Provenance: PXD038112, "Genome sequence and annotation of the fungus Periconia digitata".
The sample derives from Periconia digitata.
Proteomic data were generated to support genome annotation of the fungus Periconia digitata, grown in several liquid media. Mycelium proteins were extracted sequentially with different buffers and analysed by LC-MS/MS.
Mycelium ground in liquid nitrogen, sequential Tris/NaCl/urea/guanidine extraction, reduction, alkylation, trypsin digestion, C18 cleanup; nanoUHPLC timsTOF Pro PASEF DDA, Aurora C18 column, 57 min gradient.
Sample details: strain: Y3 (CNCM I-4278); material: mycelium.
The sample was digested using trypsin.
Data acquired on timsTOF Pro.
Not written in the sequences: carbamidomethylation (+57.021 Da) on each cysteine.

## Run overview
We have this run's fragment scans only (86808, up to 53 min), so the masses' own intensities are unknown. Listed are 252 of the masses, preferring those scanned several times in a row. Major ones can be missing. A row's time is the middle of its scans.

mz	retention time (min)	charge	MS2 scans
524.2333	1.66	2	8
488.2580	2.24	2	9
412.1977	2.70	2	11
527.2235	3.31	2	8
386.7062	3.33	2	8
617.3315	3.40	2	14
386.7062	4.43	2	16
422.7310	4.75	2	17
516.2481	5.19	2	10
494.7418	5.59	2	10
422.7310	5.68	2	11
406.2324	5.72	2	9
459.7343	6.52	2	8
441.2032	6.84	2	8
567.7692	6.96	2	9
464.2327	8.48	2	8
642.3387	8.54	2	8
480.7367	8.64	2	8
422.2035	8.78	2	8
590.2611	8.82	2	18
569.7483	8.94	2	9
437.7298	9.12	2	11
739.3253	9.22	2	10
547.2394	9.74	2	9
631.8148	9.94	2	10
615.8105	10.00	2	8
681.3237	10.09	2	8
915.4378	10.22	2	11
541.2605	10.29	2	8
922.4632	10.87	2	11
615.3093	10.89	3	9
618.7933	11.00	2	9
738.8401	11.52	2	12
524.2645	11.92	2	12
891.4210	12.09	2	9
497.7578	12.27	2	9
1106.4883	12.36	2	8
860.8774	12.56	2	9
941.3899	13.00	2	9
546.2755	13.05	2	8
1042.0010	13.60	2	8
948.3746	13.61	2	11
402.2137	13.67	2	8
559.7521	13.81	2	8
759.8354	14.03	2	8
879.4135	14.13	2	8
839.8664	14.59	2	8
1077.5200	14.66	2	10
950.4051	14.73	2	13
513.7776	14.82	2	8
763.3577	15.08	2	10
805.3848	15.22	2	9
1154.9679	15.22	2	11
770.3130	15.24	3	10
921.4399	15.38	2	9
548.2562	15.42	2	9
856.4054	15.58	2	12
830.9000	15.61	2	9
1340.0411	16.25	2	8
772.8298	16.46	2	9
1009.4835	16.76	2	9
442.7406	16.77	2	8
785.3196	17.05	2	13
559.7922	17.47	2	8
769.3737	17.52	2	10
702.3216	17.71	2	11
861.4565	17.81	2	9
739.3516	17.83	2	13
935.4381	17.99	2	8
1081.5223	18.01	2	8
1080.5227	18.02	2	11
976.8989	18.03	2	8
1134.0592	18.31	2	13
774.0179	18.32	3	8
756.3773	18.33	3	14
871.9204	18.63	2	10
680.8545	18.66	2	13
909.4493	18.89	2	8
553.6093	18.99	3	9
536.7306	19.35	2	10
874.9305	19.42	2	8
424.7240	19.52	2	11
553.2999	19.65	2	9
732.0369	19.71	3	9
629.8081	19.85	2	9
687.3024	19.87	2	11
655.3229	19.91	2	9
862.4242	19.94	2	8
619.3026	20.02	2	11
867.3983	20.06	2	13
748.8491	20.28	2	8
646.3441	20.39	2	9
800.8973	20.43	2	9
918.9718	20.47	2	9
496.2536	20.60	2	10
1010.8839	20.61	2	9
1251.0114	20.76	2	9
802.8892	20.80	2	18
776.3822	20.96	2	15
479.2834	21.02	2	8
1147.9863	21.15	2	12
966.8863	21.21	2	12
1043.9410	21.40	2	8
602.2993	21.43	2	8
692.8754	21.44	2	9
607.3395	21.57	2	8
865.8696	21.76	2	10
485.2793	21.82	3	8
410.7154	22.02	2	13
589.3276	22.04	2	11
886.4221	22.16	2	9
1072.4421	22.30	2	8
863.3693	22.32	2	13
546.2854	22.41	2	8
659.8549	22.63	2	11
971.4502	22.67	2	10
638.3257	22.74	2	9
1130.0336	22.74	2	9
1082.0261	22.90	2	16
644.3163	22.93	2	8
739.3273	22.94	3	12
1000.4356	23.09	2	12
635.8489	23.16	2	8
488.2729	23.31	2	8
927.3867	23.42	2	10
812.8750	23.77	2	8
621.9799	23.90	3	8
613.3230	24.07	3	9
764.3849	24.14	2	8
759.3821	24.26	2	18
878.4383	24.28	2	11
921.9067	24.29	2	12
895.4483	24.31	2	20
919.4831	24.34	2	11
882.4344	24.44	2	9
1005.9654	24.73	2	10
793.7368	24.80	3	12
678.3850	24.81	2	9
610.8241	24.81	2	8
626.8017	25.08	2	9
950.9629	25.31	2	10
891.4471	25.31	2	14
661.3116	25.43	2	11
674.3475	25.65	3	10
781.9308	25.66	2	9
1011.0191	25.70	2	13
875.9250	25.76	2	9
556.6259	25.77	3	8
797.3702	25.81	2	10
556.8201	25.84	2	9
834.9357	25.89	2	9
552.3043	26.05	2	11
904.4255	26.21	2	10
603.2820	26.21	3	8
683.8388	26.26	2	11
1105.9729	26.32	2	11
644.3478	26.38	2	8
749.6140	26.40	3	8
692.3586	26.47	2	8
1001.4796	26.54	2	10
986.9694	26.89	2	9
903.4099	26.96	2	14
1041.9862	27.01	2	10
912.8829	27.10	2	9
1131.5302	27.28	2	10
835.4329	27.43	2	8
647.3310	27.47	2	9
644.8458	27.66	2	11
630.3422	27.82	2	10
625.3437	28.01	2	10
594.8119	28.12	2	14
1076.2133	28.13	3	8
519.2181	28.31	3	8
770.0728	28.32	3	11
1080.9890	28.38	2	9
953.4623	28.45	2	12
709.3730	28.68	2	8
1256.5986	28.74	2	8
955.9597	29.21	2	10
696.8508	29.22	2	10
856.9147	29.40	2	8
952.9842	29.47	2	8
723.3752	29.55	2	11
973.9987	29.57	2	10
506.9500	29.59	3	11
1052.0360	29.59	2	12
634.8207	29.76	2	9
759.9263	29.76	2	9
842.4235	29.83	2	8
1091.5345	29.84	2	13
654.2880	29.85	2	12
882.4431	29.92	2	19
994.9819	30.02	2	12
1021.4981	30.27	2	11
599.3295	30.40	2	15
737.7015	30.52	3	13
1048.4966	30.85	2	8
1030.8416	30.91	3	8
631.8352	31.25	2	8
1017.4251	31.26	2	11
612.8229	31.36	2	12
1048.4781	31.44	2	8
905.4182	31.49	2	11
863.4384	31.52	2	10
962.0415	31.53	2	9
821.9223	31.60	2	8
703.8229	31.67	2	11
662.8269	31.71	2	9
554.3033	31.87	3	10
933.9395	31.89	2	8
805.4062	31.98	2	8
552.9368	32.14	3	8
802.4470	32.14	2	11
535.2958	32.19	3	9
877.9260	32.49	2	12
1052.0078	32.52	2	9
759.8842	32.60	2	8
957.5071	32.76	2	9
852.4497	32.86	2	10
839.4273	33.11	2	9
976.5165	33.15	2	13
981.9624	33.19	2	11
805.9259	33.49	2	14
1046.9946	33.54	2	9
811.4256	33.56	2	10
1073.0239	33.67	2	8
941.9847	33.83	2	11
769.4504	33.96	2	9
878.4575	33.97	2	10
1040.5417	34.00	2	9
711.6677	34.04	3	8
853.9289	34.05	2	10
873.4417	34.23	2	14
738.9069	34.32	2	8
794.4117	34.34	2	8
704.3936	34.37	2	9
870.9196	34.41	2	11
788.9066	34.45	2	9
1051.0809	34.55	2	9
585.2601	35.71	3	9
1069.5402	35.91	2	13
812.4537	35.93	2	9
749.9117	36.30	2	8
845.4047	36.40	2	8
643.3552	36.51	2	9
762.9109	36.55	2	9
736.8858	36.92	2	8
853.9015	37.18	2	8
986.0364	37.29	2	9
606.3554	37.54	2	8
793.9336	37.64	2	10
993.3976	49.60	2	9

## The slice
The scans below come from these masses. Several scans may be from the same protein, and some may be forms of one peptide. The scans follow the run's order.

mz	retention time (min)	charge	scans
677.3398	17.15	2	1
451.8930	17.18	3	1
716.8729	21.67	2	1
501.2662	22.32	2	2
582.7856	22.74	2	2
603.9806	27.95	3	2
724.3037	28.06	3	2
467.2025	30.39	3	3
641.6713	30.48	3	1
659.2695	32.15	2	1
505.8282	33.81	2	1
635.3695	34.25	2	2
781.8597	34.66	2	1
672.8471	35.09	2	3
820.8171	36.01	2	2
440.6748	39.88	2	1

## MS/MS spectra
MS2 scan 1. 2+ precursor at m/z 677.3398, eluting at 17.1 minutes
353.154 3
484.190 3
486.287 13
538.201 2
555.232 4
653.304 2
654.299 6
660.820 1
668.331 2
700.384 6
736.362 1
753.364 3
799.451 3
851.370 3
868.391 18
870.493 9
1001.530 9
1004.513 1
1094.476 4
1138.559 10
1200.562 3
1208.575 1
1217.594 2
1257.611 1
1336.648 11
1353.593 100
Likeliest peptide: TNHMAVVDPELK (prob. 99%)
Protein: Glucose-methanol-choline oxidoreductase N-terminal domain-containing protein (PDIGIT_LOCUS13166, A0A9W4UQ24)
Identified fragments: 353.154 [b3], 484.190 [b4], 486.287 [y4], 538.201 [b5-NH3], 555.232 [b5], 654.299 [b6], 668.331 [p-H2O++], 700.384 [y6], 753.364 [b7], 799.451 [y7], 851.370 [b8-NH3], 868.391 [b8], 870.493 [y8], 1001.530 [y9], 1094.476 [b10]

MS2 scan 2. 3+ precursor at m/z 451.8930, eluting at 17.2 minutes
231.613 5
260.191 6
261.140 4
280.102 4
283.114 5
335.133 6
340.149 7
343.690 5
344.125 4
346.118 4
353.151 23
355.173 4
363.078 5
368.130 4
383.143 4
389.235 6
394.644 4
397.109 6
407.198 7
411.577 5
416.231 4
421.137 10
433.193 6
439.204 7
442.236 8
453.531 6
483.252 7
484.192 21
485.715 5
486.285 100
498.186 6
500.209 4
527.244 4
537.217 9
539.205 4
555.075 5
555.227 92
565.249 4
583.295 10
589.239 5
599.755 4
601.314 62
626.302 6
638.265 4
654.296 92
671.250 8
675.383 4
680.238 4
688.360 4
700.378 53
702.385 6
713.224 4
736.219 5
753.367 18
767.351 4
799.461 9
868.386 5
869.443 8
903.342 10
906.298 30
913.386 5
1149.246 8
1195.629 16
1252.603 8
The same neutral mass as scan 1, at another charge and at about the same time. Recurring here: scan 1's b3, b4, b5, b6, b7, b8, y4 and y6.
Likeliest peptide: TNHMAVVDPELK (prob. 99%)
Protein: Glucose-methanol-choline oxidoreductase N-terminal domain-containing protein (PDIGIT_LOCUS13166, A0A9W4UQ24)
Identified fragments: 260.191 [y2], 353.151 [b3], 383.143 [int NHM], 389.235 [y3], 439.204 [int HMAV], 484.192 [b4], 486.285 [y4], 537.217 [b5-H2O], 555.227 [b5], 583.295 [y5-H2O], 601.314 [y5], 626.302 [a6], 654.296 [b6], 700.378 [y6], 753.367 [b7], 868.386 [b8], 1252.603 [y11]

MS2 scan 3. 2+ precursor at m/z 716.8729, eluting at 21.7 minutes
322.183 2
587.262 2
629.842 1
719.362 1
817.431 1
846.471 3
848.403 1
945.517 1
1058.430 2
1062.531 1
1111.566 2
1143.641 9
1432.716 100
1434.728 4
Likeliest peptide: SSDPTVKPALDFR (prob. 90%)
Protein: Glucose-methanol-choline oxidoreductase N-terminal domain-containing protein (PDIGIT_LOCUS13166, A0A9W4UQ24)
Identified fragments: 322.183 [y2], 587.262 [b6], 629.842 [y11++], 846.471 [y7], 1111.566 [b11], 1143.641 [y10]

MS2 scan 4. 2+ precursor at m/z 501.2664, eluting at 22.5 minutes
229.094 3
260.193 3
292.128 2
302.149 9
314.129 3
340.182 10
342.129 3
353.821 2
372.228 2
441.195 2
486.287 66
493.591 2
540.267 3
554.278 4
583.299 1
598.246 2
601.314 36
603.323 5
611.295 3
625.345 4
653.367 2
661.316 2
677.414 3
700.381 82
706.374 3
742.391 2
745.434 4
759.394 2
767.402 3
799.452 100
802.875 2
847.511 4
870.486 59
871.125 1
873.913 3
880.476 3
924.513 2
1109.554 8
Compared with scan 2, this peptide measures about 352.14 Da lighter. Shared peaks include that scan's y2, y4, y5 and y6. Moved by the same mass: that scan's b6 to 302.149 (b3 here).
Likeliest peptide: MAVVDPELK (prob. 99%)
Protein: Glucose-methanol-choline oxidoreductase N-terminal domain-containing protein (PDIGIT_LOCUS13166, A0A9W4UQ24)
Identified fragments: 260.193 [y2], 302.149 [b3], 340.182 [int PEL], 342.129 [int DPE], 441.195 [int VDPE], 486.287 [y4], 583.299 [y5-H2O], 601.314 [y5], 700.381 [y6], 799.452 [y7], 870.486 [y8]

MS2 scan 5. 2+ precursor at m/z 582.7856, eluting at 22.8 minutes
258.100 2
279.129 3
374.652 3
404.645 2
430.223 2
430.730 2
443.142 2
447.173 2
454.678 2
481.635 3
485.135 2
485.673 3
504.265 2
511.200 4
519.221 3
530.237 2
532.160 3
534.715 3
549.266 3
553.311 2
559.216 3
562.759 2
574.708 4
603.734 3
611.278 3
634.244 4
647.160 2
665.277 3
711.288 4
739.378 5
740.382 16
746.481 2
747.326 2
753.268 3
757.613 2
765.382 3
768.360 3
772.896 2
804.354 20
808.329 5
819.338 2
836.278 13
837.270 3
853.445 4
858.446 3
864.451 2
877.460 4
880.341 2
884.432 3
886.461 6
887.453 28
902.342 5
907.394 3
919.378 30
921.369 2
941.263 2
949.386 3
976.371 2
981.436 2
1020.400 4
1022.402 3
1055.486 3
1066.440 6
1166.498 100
Likeliest peptide: none found

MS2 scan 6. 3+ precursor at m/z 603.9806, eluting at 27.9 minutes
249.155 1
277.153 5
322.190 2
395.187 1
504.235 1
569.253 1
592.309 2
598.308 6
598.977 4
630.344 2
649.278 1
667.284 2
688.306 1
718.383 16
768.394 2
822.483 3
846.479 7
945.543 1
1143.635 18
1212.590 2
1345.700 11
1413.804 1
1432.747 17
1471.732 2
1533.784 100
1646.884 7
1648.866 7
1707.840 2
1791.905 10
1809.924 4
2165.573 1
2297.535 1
Against scan 3, this peptide measures about 377.19 Da heavier. Recurring here: that scan's y2, y7 and y10.
Likeliest peptide: YLTSSDPTVKPALDFR (prob. 99%)
Protein: Glucose-methanol-choline oxidoreductase N-terminal domain-containing protein (PDIGIT_LOCUS13166, A0A9W4UQ24)
Identified fragments: 249.155 [a2], 277.153 [b2], 322.190 [y2], 598.308 [p-NH3+++], 649.278 [b6-H2O], 667.284 [b6], 718.383 [y6], 846.479 [y7], 945.543 [y8], 1143.635 [y10], 1345.700 [y12], 1432.747 [y13], 1471.732 [b14-NH3], 1533.784 [y14], 1646.884 [y15], 1809.924 [p]

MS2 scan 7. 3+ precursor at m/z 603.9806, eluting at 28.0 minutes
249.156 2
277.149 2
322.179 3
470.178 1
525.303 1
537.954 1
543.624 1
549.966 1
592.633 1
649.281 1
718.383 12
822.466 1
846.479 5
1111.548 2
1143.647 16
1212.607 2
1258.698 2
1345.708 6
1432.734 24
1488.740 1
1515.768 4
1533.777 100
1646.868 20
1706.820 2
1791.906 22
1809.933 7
The same precursor as scan 6 and at about the same time. The peaks in common include scan 6's y6, y7, y10, y12, y13, y14 and y15.
Likeliest peptide: YLTSSDPTVKPALDFR (prob. 99%)
Protein: Glucose-methanol-choline oxidoreductase N-terminal domain-containing protein (PDIGIT_LOCUS13166, A0A9W4UQ24)
Identified fragments: 249.156 [a2], 649.281 [b6-H2O], 718.383 [y6], 846.479 [y7], 1143.647 [y10], 1345.708 [y12], 1432.734 [y13], 1488.740 [b14], 1515.768 [y14-H2O], 1533.777 [y14], 1646.868 [y15], 1809.933 [p]

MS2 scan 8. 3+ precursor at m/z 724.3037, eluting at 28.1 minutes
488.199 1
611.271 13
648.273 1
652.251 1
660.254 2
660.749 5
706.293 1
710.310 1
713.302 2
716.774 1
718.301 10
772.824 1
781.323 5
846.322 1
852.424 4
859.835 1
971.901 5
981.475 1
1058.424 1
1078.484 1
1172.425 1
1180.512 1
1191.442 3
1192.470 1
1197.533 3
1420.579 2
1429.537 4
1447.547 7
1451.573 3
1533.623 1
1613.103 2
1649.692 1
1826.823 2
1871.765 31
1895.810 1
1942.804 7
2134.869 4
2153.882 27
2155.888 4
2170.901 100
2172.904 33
Likeliest peptide: EVAPGPEIQTDEQLSEYGR, carrying an iron(III) ion in place of three protons (+52.911 Da) at an undetermined site (prob. 40%)
Protein: Glucose-methanol-choline oxidoreductase N-terminal domain-containing protein (PDIGIT_LOCUS13166, A0A9W4UQ24), if the peptide is right
Identified fragments: 611.271 [y5], 648.273 [y17+++], 718.301 [p-H2O+++], 846.322 [b8], 852.424 [y7], 971.901 [y17++], 981.475 [y8], 1078.484 [y9-H2O], 1172.425 [b11-H2O], 1180.512 [y10-NH3], 1197.533 [y10], 1429.537 [b13-H2O], 1447.547 [b13], 1871.765 [y16], 1942.804 [y17], 2170.901 [p]

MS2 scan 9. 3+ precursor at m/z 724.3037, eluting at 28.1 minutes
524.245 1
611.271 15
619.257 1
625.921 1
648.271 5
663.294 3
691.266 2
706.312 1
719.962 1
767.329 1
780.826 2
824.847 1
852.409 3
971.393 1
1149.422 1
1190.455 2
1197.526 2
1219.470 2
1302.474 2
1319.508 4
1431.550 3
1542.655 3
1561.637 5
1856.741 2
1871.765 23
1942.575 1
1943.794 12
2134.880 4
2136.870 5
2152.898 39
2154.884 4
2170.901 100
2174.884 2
Likeliest peptide: EVAPGPEIQTDEQLSEYGR + an iron(III) ion in place of three protons (+52.911 Da) (site open) (prob. 40%)
Protein: Glucose-methanol-choline oxidoreductase N-terminal domain-containing protein (PDIGIT_LOCUS13166, A0A9W4UQ24), if the peptide is right
Identified fragments: 524.245 [y4], 611.271 [y5], 648.271 [y17+++], 663.294 [y11++], 852.409 [y7], 1190.455 [b11], 1197.526 [y10], 1302.474 [b12-NH3], 1319.508 [b12], 1542.655 [b14-H2O], 1871.765 [y16], 2170.901 [p]

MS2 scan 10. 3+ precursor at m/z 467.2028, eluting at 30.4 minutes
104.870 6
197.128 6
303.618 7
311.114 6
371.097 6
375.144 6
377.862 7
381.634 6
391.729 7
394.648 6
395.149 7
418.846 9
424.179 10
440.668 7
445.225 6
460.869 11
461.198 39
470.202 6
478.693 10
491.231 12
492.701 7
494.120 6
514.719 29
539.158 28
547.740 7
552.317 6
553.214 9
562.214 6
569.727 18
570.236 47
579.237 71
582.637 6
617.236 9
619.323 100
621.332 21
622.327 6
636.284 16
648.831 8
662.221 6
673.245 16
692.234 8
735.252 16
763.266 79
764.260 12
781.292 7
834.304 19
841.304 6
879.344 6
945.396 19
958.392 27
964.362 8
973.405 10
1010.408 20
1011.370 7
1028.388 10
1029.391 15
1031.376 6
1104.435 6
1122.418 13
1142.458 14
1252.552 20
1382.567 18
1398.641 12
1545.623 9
Likeliest peptide: unassigned

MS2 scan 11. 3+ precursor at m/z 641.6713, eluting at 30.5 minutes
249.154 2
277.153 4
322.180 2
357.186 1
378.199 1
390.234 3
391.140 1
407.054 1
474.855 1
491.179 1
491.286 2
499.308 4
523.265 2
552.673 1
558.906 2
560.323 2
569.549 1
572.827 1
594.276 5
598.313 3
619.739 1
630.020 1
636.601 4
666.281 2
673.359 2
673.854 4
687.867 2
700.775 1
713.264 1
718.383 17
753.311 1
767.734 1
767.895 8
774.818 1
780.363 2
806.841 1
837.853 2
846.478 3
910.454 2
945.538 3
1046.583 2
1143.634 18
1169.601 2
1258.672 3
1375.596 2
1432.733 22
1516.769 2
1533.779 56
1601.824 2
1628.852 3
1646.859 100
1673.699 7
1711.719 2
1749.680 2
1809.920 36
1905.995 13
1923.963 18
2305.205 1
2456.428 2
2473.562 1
Against scan 6, this peptide measures about 113.07 Da heavier. Shared peaks include that scan's y6, y7, y8, y10, y13, y14 and y15. Shifted by that mass: that scan's b2 to 390.234 (b3 here), b6 to 780.363 (b7 here).
Likeliest peptide: IYLTSSDPTVKPALDFR (prob. 99%)
Protein: Glucose-methanol-choline oxidoreductase N-terminal domain-containing protein (PDIGIT_LOCUS13166, A0A9W4UQ24)
Identified fragments: 249.154 [a2], 277.153 [b2], 322.180 [y2], 378.199 [int YLT], 390.234 [b3], 391.140 [int TSSD], 491.286 [b4], 673.359 [y12++], 718.383 [y6], 780.363 [b7], 846.478 [y7], 945.538 [y8], 1046.583 [y9], 1143.634 [y10], 1258.672 [y11], 1432.733 [y13], 1516.769 [y14-NH3], 1533.779 [y14], 1601.824 [b15], 1628.852 [y15-H2O], 1646.859 [y15], 1809.920 [y16]

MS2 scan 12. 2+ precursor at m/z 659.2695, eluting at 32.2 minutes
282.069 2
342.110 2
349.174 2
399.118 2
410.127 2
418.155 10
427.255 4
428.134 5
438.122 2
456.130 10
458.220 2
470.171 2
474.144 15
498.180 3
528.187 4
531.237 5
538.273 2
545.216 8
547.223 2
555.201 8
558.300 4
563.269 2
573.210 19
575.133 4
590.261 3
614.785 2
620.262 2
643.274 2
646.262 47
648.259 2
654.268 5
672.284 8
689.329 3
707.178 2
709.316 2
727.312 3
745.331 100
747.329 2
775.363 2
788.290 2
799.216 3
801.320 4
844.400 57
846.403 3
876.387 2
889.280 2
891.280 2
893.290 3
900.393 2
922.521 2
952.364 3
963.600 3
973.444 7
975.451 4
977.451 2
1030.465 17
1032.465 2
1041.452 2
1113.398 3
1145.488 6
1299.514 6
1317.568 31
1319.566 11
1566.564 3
Likeliest peptide: GDDGEVVDIMMH (prob. 99%)
Protein: Glucose-methanol-choline oxidoreductase N-terminal domain-containing protein (PDIGIT_LOCUS13166, A0A9W4UQ24)
Identified fragments: 418.155 [y3], 427.255 [int VVDI], 456.130 [b5-H2O], 474.144 [b5], 531.237 [y4], 545.216 [a6], 555.201 [b6-H2O], 573.210 [b6], 646.262 [y5], 654.268 [b7-H2O], 672.284 [b7], 727.312 [y6-H2O], 745.331 [y6], 844.400 [y7], 900.393 [b9], 973.444 [y8], 1030.465 [y9], 1145.488 [y10]

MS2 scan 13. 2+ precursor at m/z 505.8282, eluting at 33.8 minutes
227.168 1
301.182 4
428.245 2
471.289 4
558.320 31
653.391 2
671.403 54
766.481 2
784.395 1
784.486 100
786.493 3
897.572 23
Likeliest peptide: LLLLSGIGPK (prob. 99%)
Protein: Glucose-methanol-choline oxidoreductase N-terminal domain-containing protein (PDIGIT_LOCUS13166, A0A9W4UQ24)
Identified fragments: 301.182 [y3], 471.289 [y5], 558.320 [y6], 653.391 [y7-H2O], 671.403 [y7], 766.481 [y8-H2O], 784.486 [y8], 897.572 [y9]

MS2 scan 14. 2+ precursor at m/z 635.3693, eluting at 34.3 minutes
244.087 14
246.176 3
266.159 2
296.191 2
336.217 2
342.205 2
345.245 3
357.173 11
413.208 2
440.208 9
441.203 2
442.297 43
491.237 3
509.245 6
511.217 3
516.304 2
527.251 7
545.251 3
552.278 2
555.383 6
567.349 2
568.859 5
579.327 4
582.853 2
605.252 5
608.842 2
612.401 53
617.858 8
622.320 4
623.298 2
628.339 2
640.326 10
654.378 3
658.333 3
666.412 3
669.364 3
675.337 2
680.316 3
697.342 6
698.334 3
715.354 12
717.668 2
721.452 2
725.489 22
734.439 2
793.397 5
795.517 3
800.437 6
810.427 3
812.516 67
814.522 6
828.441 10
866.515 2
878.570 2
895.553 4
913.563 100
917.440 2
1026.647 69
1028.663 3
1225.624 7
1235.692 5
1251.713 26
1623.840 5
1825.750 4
Likeliest peptide: DQLTSLGIPVVK (prob. 99%)
Protein: Glucose-methanol-choline oxidoreductase N-terminal domain-containing protein (PDIGIT_LOCUS13166, A0A9W4UQ24)
Identified fragments: 244.087 [b2], 246.176 [y2], 345.245 [y3], 357.173 [b3], 440.208 [b4-H2O], 442.297 [y4], 545.251 [b5], 555.383 [y5], 612.401 [y6], 640.326 [b6-H2O], 658.333 [b6], 697.342 [b7-H2O], 698.334 [b7-NH3], 715.354 [b7], 725.489 [y7], 810.427 [b8-H2O], 812.516 [y8], 828.441 [b8], 895.553 [y9-H2O], 913.563 [y9], 1026.647 [y10]

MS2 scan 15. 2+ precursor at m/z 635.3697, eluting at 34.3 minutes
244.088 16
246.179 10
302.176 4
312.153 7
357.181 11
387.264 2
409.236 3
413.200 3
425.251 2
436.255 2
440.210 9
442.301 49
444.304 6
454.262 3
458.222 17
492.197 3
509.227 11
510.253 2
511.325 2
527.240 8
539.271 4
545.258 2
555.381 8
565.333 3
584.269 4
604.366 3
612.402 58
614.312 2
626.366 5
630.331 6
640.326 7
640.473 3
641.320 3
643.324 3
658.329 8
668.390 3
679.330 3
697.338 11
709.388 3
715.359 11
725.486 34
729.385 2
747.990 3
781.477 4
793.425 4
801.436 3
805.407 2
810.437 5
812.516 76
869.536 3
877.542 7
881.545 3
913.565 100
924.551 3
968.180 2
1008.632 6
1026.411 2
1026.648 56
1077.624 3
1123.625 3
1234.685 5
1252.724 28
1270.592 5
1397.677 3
The same precursor as scan 14 and at about the same time. The peaks in common include that scan's y2, y4, y5, y6, y7, y8, y9 and y10.
Likeliest peptide: DQLTSLGIPVVK (prob. 99%)
Protein: Glucose-methanol-choline oxidoreductase N-terminal domain-containing protein (PDIGIT_LOCUS13166, A0A9W4UQ24)
Identified fragments: 244.088 [b2], 246.179 [y2], 440.210 [b4-H2O], 442.301 [y4], 458.222 [b4], 527.240 [b5-H2O], 545.258 [b5], 555.381 [y5], 612.402 [y6], 626.366 [p-H2O++], 640.326 [b6-H2O], 658.329 [b6], 697.338 [b7-H2O], 715.359 [b7], 725.486 [y7], 810.437 [b8-H2O], 812.516 [y8], 913.565 [y9], 1008.632 [y10-H2O], 1026.648 [y10], 1123.625 [b11]

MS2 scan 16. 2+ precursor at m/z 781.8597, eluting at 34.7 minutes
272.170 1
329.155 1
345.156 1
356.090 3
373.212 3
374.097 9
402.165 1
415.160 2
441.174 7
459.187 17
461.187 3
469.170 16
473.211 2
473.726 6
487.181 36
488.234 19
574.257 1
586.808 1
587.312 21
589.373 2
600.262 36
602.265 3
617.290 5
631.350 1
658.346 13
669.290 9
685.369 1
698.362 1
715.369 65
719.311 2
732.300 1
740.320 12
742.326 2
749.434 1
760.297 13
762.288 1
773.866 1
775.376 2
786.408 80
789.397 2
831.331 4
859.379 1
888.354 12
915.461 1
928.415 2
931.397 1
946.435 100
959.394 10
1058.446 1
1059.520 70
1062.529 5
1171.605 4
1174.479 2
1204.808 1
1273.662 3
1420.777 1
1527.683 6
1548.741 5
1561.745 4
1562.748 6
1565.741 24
Likeliest peptide: CETILCAGAVDTPR (prob. 99%)
Protein: Glucose-methanol-choline oxidoreductase N-terminal domain-containing protein (PDIGIT_LOCUS13166, A0A9W4UQ24)
Identified fragments: 272.170 [y2], 345.156 [int LCA], 373.212 [y3], 473.726 [y9++], 488.234 [y4], 586.808 [y11++], 587.312 [y5], 617.290 [b5], 658.346 [y6], 715.369 [y7], 786.408 [y8], 928.415 [y9-H2O], 946.435 [y9], 1059.520 [y10], 1273.662 [y12]

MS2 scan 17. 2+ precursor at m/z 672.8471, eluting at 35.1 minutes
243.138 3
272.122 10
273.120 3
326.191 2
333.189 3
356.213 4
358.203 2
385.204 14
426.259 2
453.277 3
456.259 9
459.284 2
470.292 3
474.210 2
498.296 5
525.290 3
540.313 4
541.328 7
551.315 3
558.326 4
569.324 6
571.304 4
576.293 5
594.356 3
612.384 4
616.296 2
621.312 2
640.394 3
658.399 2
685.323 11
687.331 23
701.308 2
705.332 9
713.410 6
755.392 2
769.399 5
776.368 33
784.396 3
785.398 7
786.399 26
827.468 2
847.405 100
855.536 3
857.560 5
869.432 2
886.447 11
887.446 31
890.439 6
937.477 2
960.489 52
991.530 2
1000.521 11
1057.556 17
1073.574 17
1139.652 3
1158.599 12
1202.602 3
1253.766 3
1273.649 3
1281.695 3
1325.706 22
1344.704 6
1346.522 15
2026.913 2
Likeliest peptide: AAELIAAEWGWK (prob. 99%)
Protein: Glucose-methanol-choline oxidoreductase N-terminal domain-containing protein (PDIGIT_LOCUS13166, A0A9W4UQ24)
Identified fragments: 272.122 [b3], 333.189 [y2], 356.213 [int ELI], 385.204 [b4], 470.292 [a5], 498.296 [b5], 541.328 [a6], 551.315 [b6-H2O], 569.324 [b6], 576.293 [y4], 687.331 [y5-H2O], 705.332 [y5], 769.399 [b8], 776.368 [y6], 847.405 [y7], 937.477 [b9-H2O], 960.489 [y8], 1073.574 [y9], 1202.602 [y10], 1273.649 [y11]

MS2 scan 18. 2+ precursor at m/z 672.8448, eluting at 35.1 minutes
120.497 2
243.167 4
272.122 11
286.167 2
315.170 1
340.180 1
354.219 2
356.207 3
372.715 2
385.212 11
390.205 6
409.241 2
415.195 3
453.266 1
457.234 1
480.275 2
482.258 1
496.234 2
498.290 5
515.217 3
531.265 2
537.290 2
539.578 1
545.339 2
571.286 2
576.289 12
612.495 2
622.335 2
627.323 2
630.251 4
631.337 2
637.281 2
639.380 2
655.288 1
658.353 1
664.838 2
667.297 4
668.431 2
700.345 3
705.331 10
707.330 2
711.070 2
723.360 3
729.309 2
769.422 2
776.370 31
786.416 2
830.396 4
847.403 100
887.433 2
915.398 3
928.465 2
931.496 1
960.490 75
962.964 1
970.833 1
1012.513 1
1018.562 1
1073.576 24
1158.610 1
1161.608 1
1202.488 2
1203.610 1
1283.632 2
The same precursor as scan 17 and at about the same time. Shared peaks include scan 17's b4, b5, y4, y5, y6, y7, y8 and y9.
Likeliest peptide: AAELIAAEWGWK (prob. 99%)
Protein: Glucose-methanol-choline oxidoreductase N-terminal domain-containing protein (PDIGIT_LOCUS13166, A0A9W4UQ24)
Identified fragments: 272.122 [b3], 385.212 [b4], 415.195 [y7-H2O++], 480.275 [b5-H2O], 498.290 [b5], 537.290 [y9++], 576.289 [y4], 705.331 [y5], 776.370 [y6], 847.403 [y7], 960.490 [y8], 1012.513 [b10], 1073.576 [y9]

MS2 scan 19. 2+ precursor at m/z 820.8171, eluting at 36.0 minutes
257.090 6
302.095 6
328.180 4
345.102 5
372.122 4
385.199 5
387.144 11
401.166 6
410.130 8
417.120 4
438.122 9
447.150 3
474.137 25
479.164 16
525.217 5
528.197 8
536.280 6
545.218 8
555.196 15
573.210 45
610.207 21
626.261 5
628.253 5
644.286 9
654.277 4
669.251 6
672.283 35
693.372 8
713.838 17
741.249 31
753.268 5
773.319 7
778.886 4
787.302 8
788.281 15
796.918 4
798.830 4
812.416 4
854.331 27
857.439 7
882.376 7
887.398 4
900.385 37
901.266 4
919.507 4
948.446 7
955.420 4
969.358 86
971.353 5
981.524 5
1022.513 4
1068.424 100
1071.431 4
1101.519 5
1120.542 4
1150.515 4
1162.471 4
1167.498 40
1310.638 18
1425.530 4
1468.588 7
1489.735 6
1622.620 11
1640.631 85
Against scan 12, this peptide measures about 323.10 Da heavier. Shared peaks include scan 12's b5, b6, b7 and b9. Moved by the same mass: that scan's y3 to 741.249 (y5 here), y4 to 854.331 (y6 here), y5 to 969.358 (y7 here), y6 to 1068.424 (y8 here), y7 to 1167.498 (y9 here).
Likeliest peptide: GDDGEVVDIMMHCY (prob. 99%)
Protein: Glucose-methanol-choline oxidoreductase N-terminal domain-containing protein (PDIGIT_LOCUS13166, A0A9W4UQ24)
Identified fragments: 302.095 [int DGE], 345.102 [b4], 401.166 [int DGEV], 417.120 [int DDGE], 474.137 [b5], 479.164 [y3], 545.218 [a6], 555.196 [b6-H2O], 573.210 [b6], 610.207 [y4], 644.286 [a7], 654.277 [b7-H2O], 672.283 [b7], 741.249 [y5], 787.302 [b8], 854.331 [y6], 882.376 [b9-H2O], 900.385 [b9], 969.358 [y7], 1068.424 [y8], 1162.471 [b11], 1167.498 [y9], 1468.588 [y12], 1640.631 [p]

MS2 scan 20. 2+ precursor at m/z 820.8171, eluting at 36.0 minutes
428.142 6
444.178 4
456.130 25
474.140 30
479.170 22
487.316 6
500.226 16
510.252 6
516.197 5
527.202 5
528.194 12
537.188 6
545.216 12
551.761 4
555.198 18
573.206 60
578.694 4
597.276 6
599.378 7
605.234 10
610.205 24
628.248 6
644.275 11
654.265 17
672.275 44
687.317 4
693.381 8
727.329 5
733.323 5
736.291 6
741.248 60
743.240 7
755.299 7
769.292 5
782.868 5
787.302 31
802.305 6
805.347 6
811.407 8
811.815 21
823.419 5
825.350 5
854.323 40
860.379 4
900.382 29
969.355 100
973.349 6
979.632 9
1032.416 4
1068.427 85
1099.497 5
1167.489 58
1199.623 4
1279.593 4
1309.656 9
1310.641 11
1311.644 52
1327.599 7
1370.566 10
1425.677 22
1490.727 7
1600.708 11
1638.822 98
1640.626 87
Same precursor as scan 19 and at about the same time. The peaks in common include scan 19's b9, y3, y4, y5, y6, y7, y8 and y9.
Likeliest peptide: GDDGEVVDIMMHCY (prob. 99%)
Protein: Glucose-methanol-choline oxidoreductase N-terminal domain-containing protein (PDIGIT_LOCUS13166, A0A9W4UQ24)
Identified fragments: 456.130 [b5-H2O], 474.140 [b5], 479.170 [y3], 545.216 [a6], 555.198 [b6-H2O], 573.206 [b6], 610.205 [y4], 654.265 [b7-H2O], 672.275 [b7], 741.248 [y5], 769.292 [b8-H2O], 787.302 [b8], 811.815 [p-H2O++], 854.323 [y6], 900.382 [b9], 969.355 [y7], 1068.427 [y8], 1167.489 [y9], 1640.626 [p]

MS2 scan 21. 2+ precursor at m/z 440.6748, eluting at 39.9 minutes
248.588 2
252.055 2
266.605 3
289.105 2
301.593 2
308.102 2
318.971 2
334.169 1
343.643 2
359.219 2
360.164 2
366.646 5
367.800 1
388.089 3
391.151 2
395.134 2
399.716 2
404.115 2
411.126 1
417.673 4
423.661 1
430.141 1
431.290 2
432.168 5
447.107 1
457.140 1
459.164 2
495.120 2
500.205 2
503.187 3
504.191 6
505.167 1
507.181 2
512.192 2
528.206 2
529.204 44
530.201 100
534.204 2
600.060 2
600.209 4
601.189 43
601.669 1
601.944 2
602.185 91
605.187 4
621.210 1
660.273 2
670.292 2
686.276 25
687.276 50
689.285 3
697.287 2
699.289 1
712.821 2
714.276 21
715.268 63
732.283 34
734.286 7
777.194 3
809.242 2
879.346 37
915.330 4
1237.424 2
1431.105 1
Likeliest peptide: no reliable match

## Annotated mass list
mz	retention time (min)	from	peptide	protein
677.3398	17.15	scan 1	TNHMAVVDPELK	Glucose-methanol-choline oxidoreductase N-terminal domain-containing protein (A0A9W4UQ24)
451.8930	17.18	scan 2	TNHMAVVDPELK	Glucose-methanol-choline oxidoreductase N-terminal domain-containing protein (A0A9W4UQ24)
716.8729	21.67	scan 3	SSDPTVKPALDFR	Glucose-methanol-choline oxidoreductase N-terminal domain-containing protein (A0A9W4UQ24)
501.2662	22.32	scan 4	MAVVDPELK	Glucose-methanol-choline oxidoreductase N-terminal domain-containing protein (A0A9W4UQ24)
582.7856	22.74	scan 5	unknown	-
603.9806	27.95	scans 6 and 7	YLTSSDPTVKPALDFR	Glucose-methanol-choline oxidoreductase N-terminal domain-containing protein (A0A9W4UQ24)
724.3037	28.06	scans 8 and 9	EVAPGPEIQTDEQLSEYGR with an iron(III) ion in place of three protons (+52.911 Da) (unlocalised) (only a guess)	Glucose-methanol-choline oxidoreductase N-terminal domain-containing protein (A0A9W4UQ24), if the peptide is right
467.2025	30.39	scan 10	unknown	-
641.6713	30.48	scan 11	IYLTSSDPTVKPALDFR	Glucose-methanol-choline oxidoreductase N-terminal domain-containing protein (A0A9W4UQ24)
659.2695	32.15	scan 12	GDDGEVVDIMMH	Glucose-methanol-choline oxidoreductase N-terminal domain-containing protein (A0A9W4UQ24)
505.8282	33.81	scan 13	LLLLSGIGPK	Glucose-methanol-choline oxidoreductase N-terminal domain-containing protein (A0A9W4UQ24)
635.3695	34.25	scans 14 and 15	DQLTSLGIPVVK	Glucose-methanol-choline oxidoreductase N-terminal domain-containing protein (A0A9W4UQ24)
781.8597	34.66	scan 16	CETILCAGAVDTPR	Glucose-methanol-choline oxidoreductase N-terminal domain-containing protein (A0A9W4UQ24)
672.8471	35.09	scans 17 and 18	AAELIAAEWGWK	Glucose-methanol-choline oxidoreductase N-terminal domain-containing protein (A0A9W4UQ24)
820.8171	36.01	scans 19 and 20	GDDGEVVDIMMHCY	Glucose-methanol-choline oxidoreductase N-terminal domain-containing protein (A0A9W4UQ24)
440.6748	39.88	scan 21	unknown	-

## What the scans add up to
- Scans 1, 2, 3, 4, 6, 7, 11, 12, 13, 14, 15, 16, 17, 18, 19 and 20: 11 peptides of Glucose-methanol-choline oxidoreductase N-terminal domain-containing protein (PDIGIT_LOCUS13166, A0A9W4UQ24). These scans cover residues 257-292, 341-354, 389-405, 479-490 and 524-535 of its 542 residues. Scans 8 and 9 may belong here too.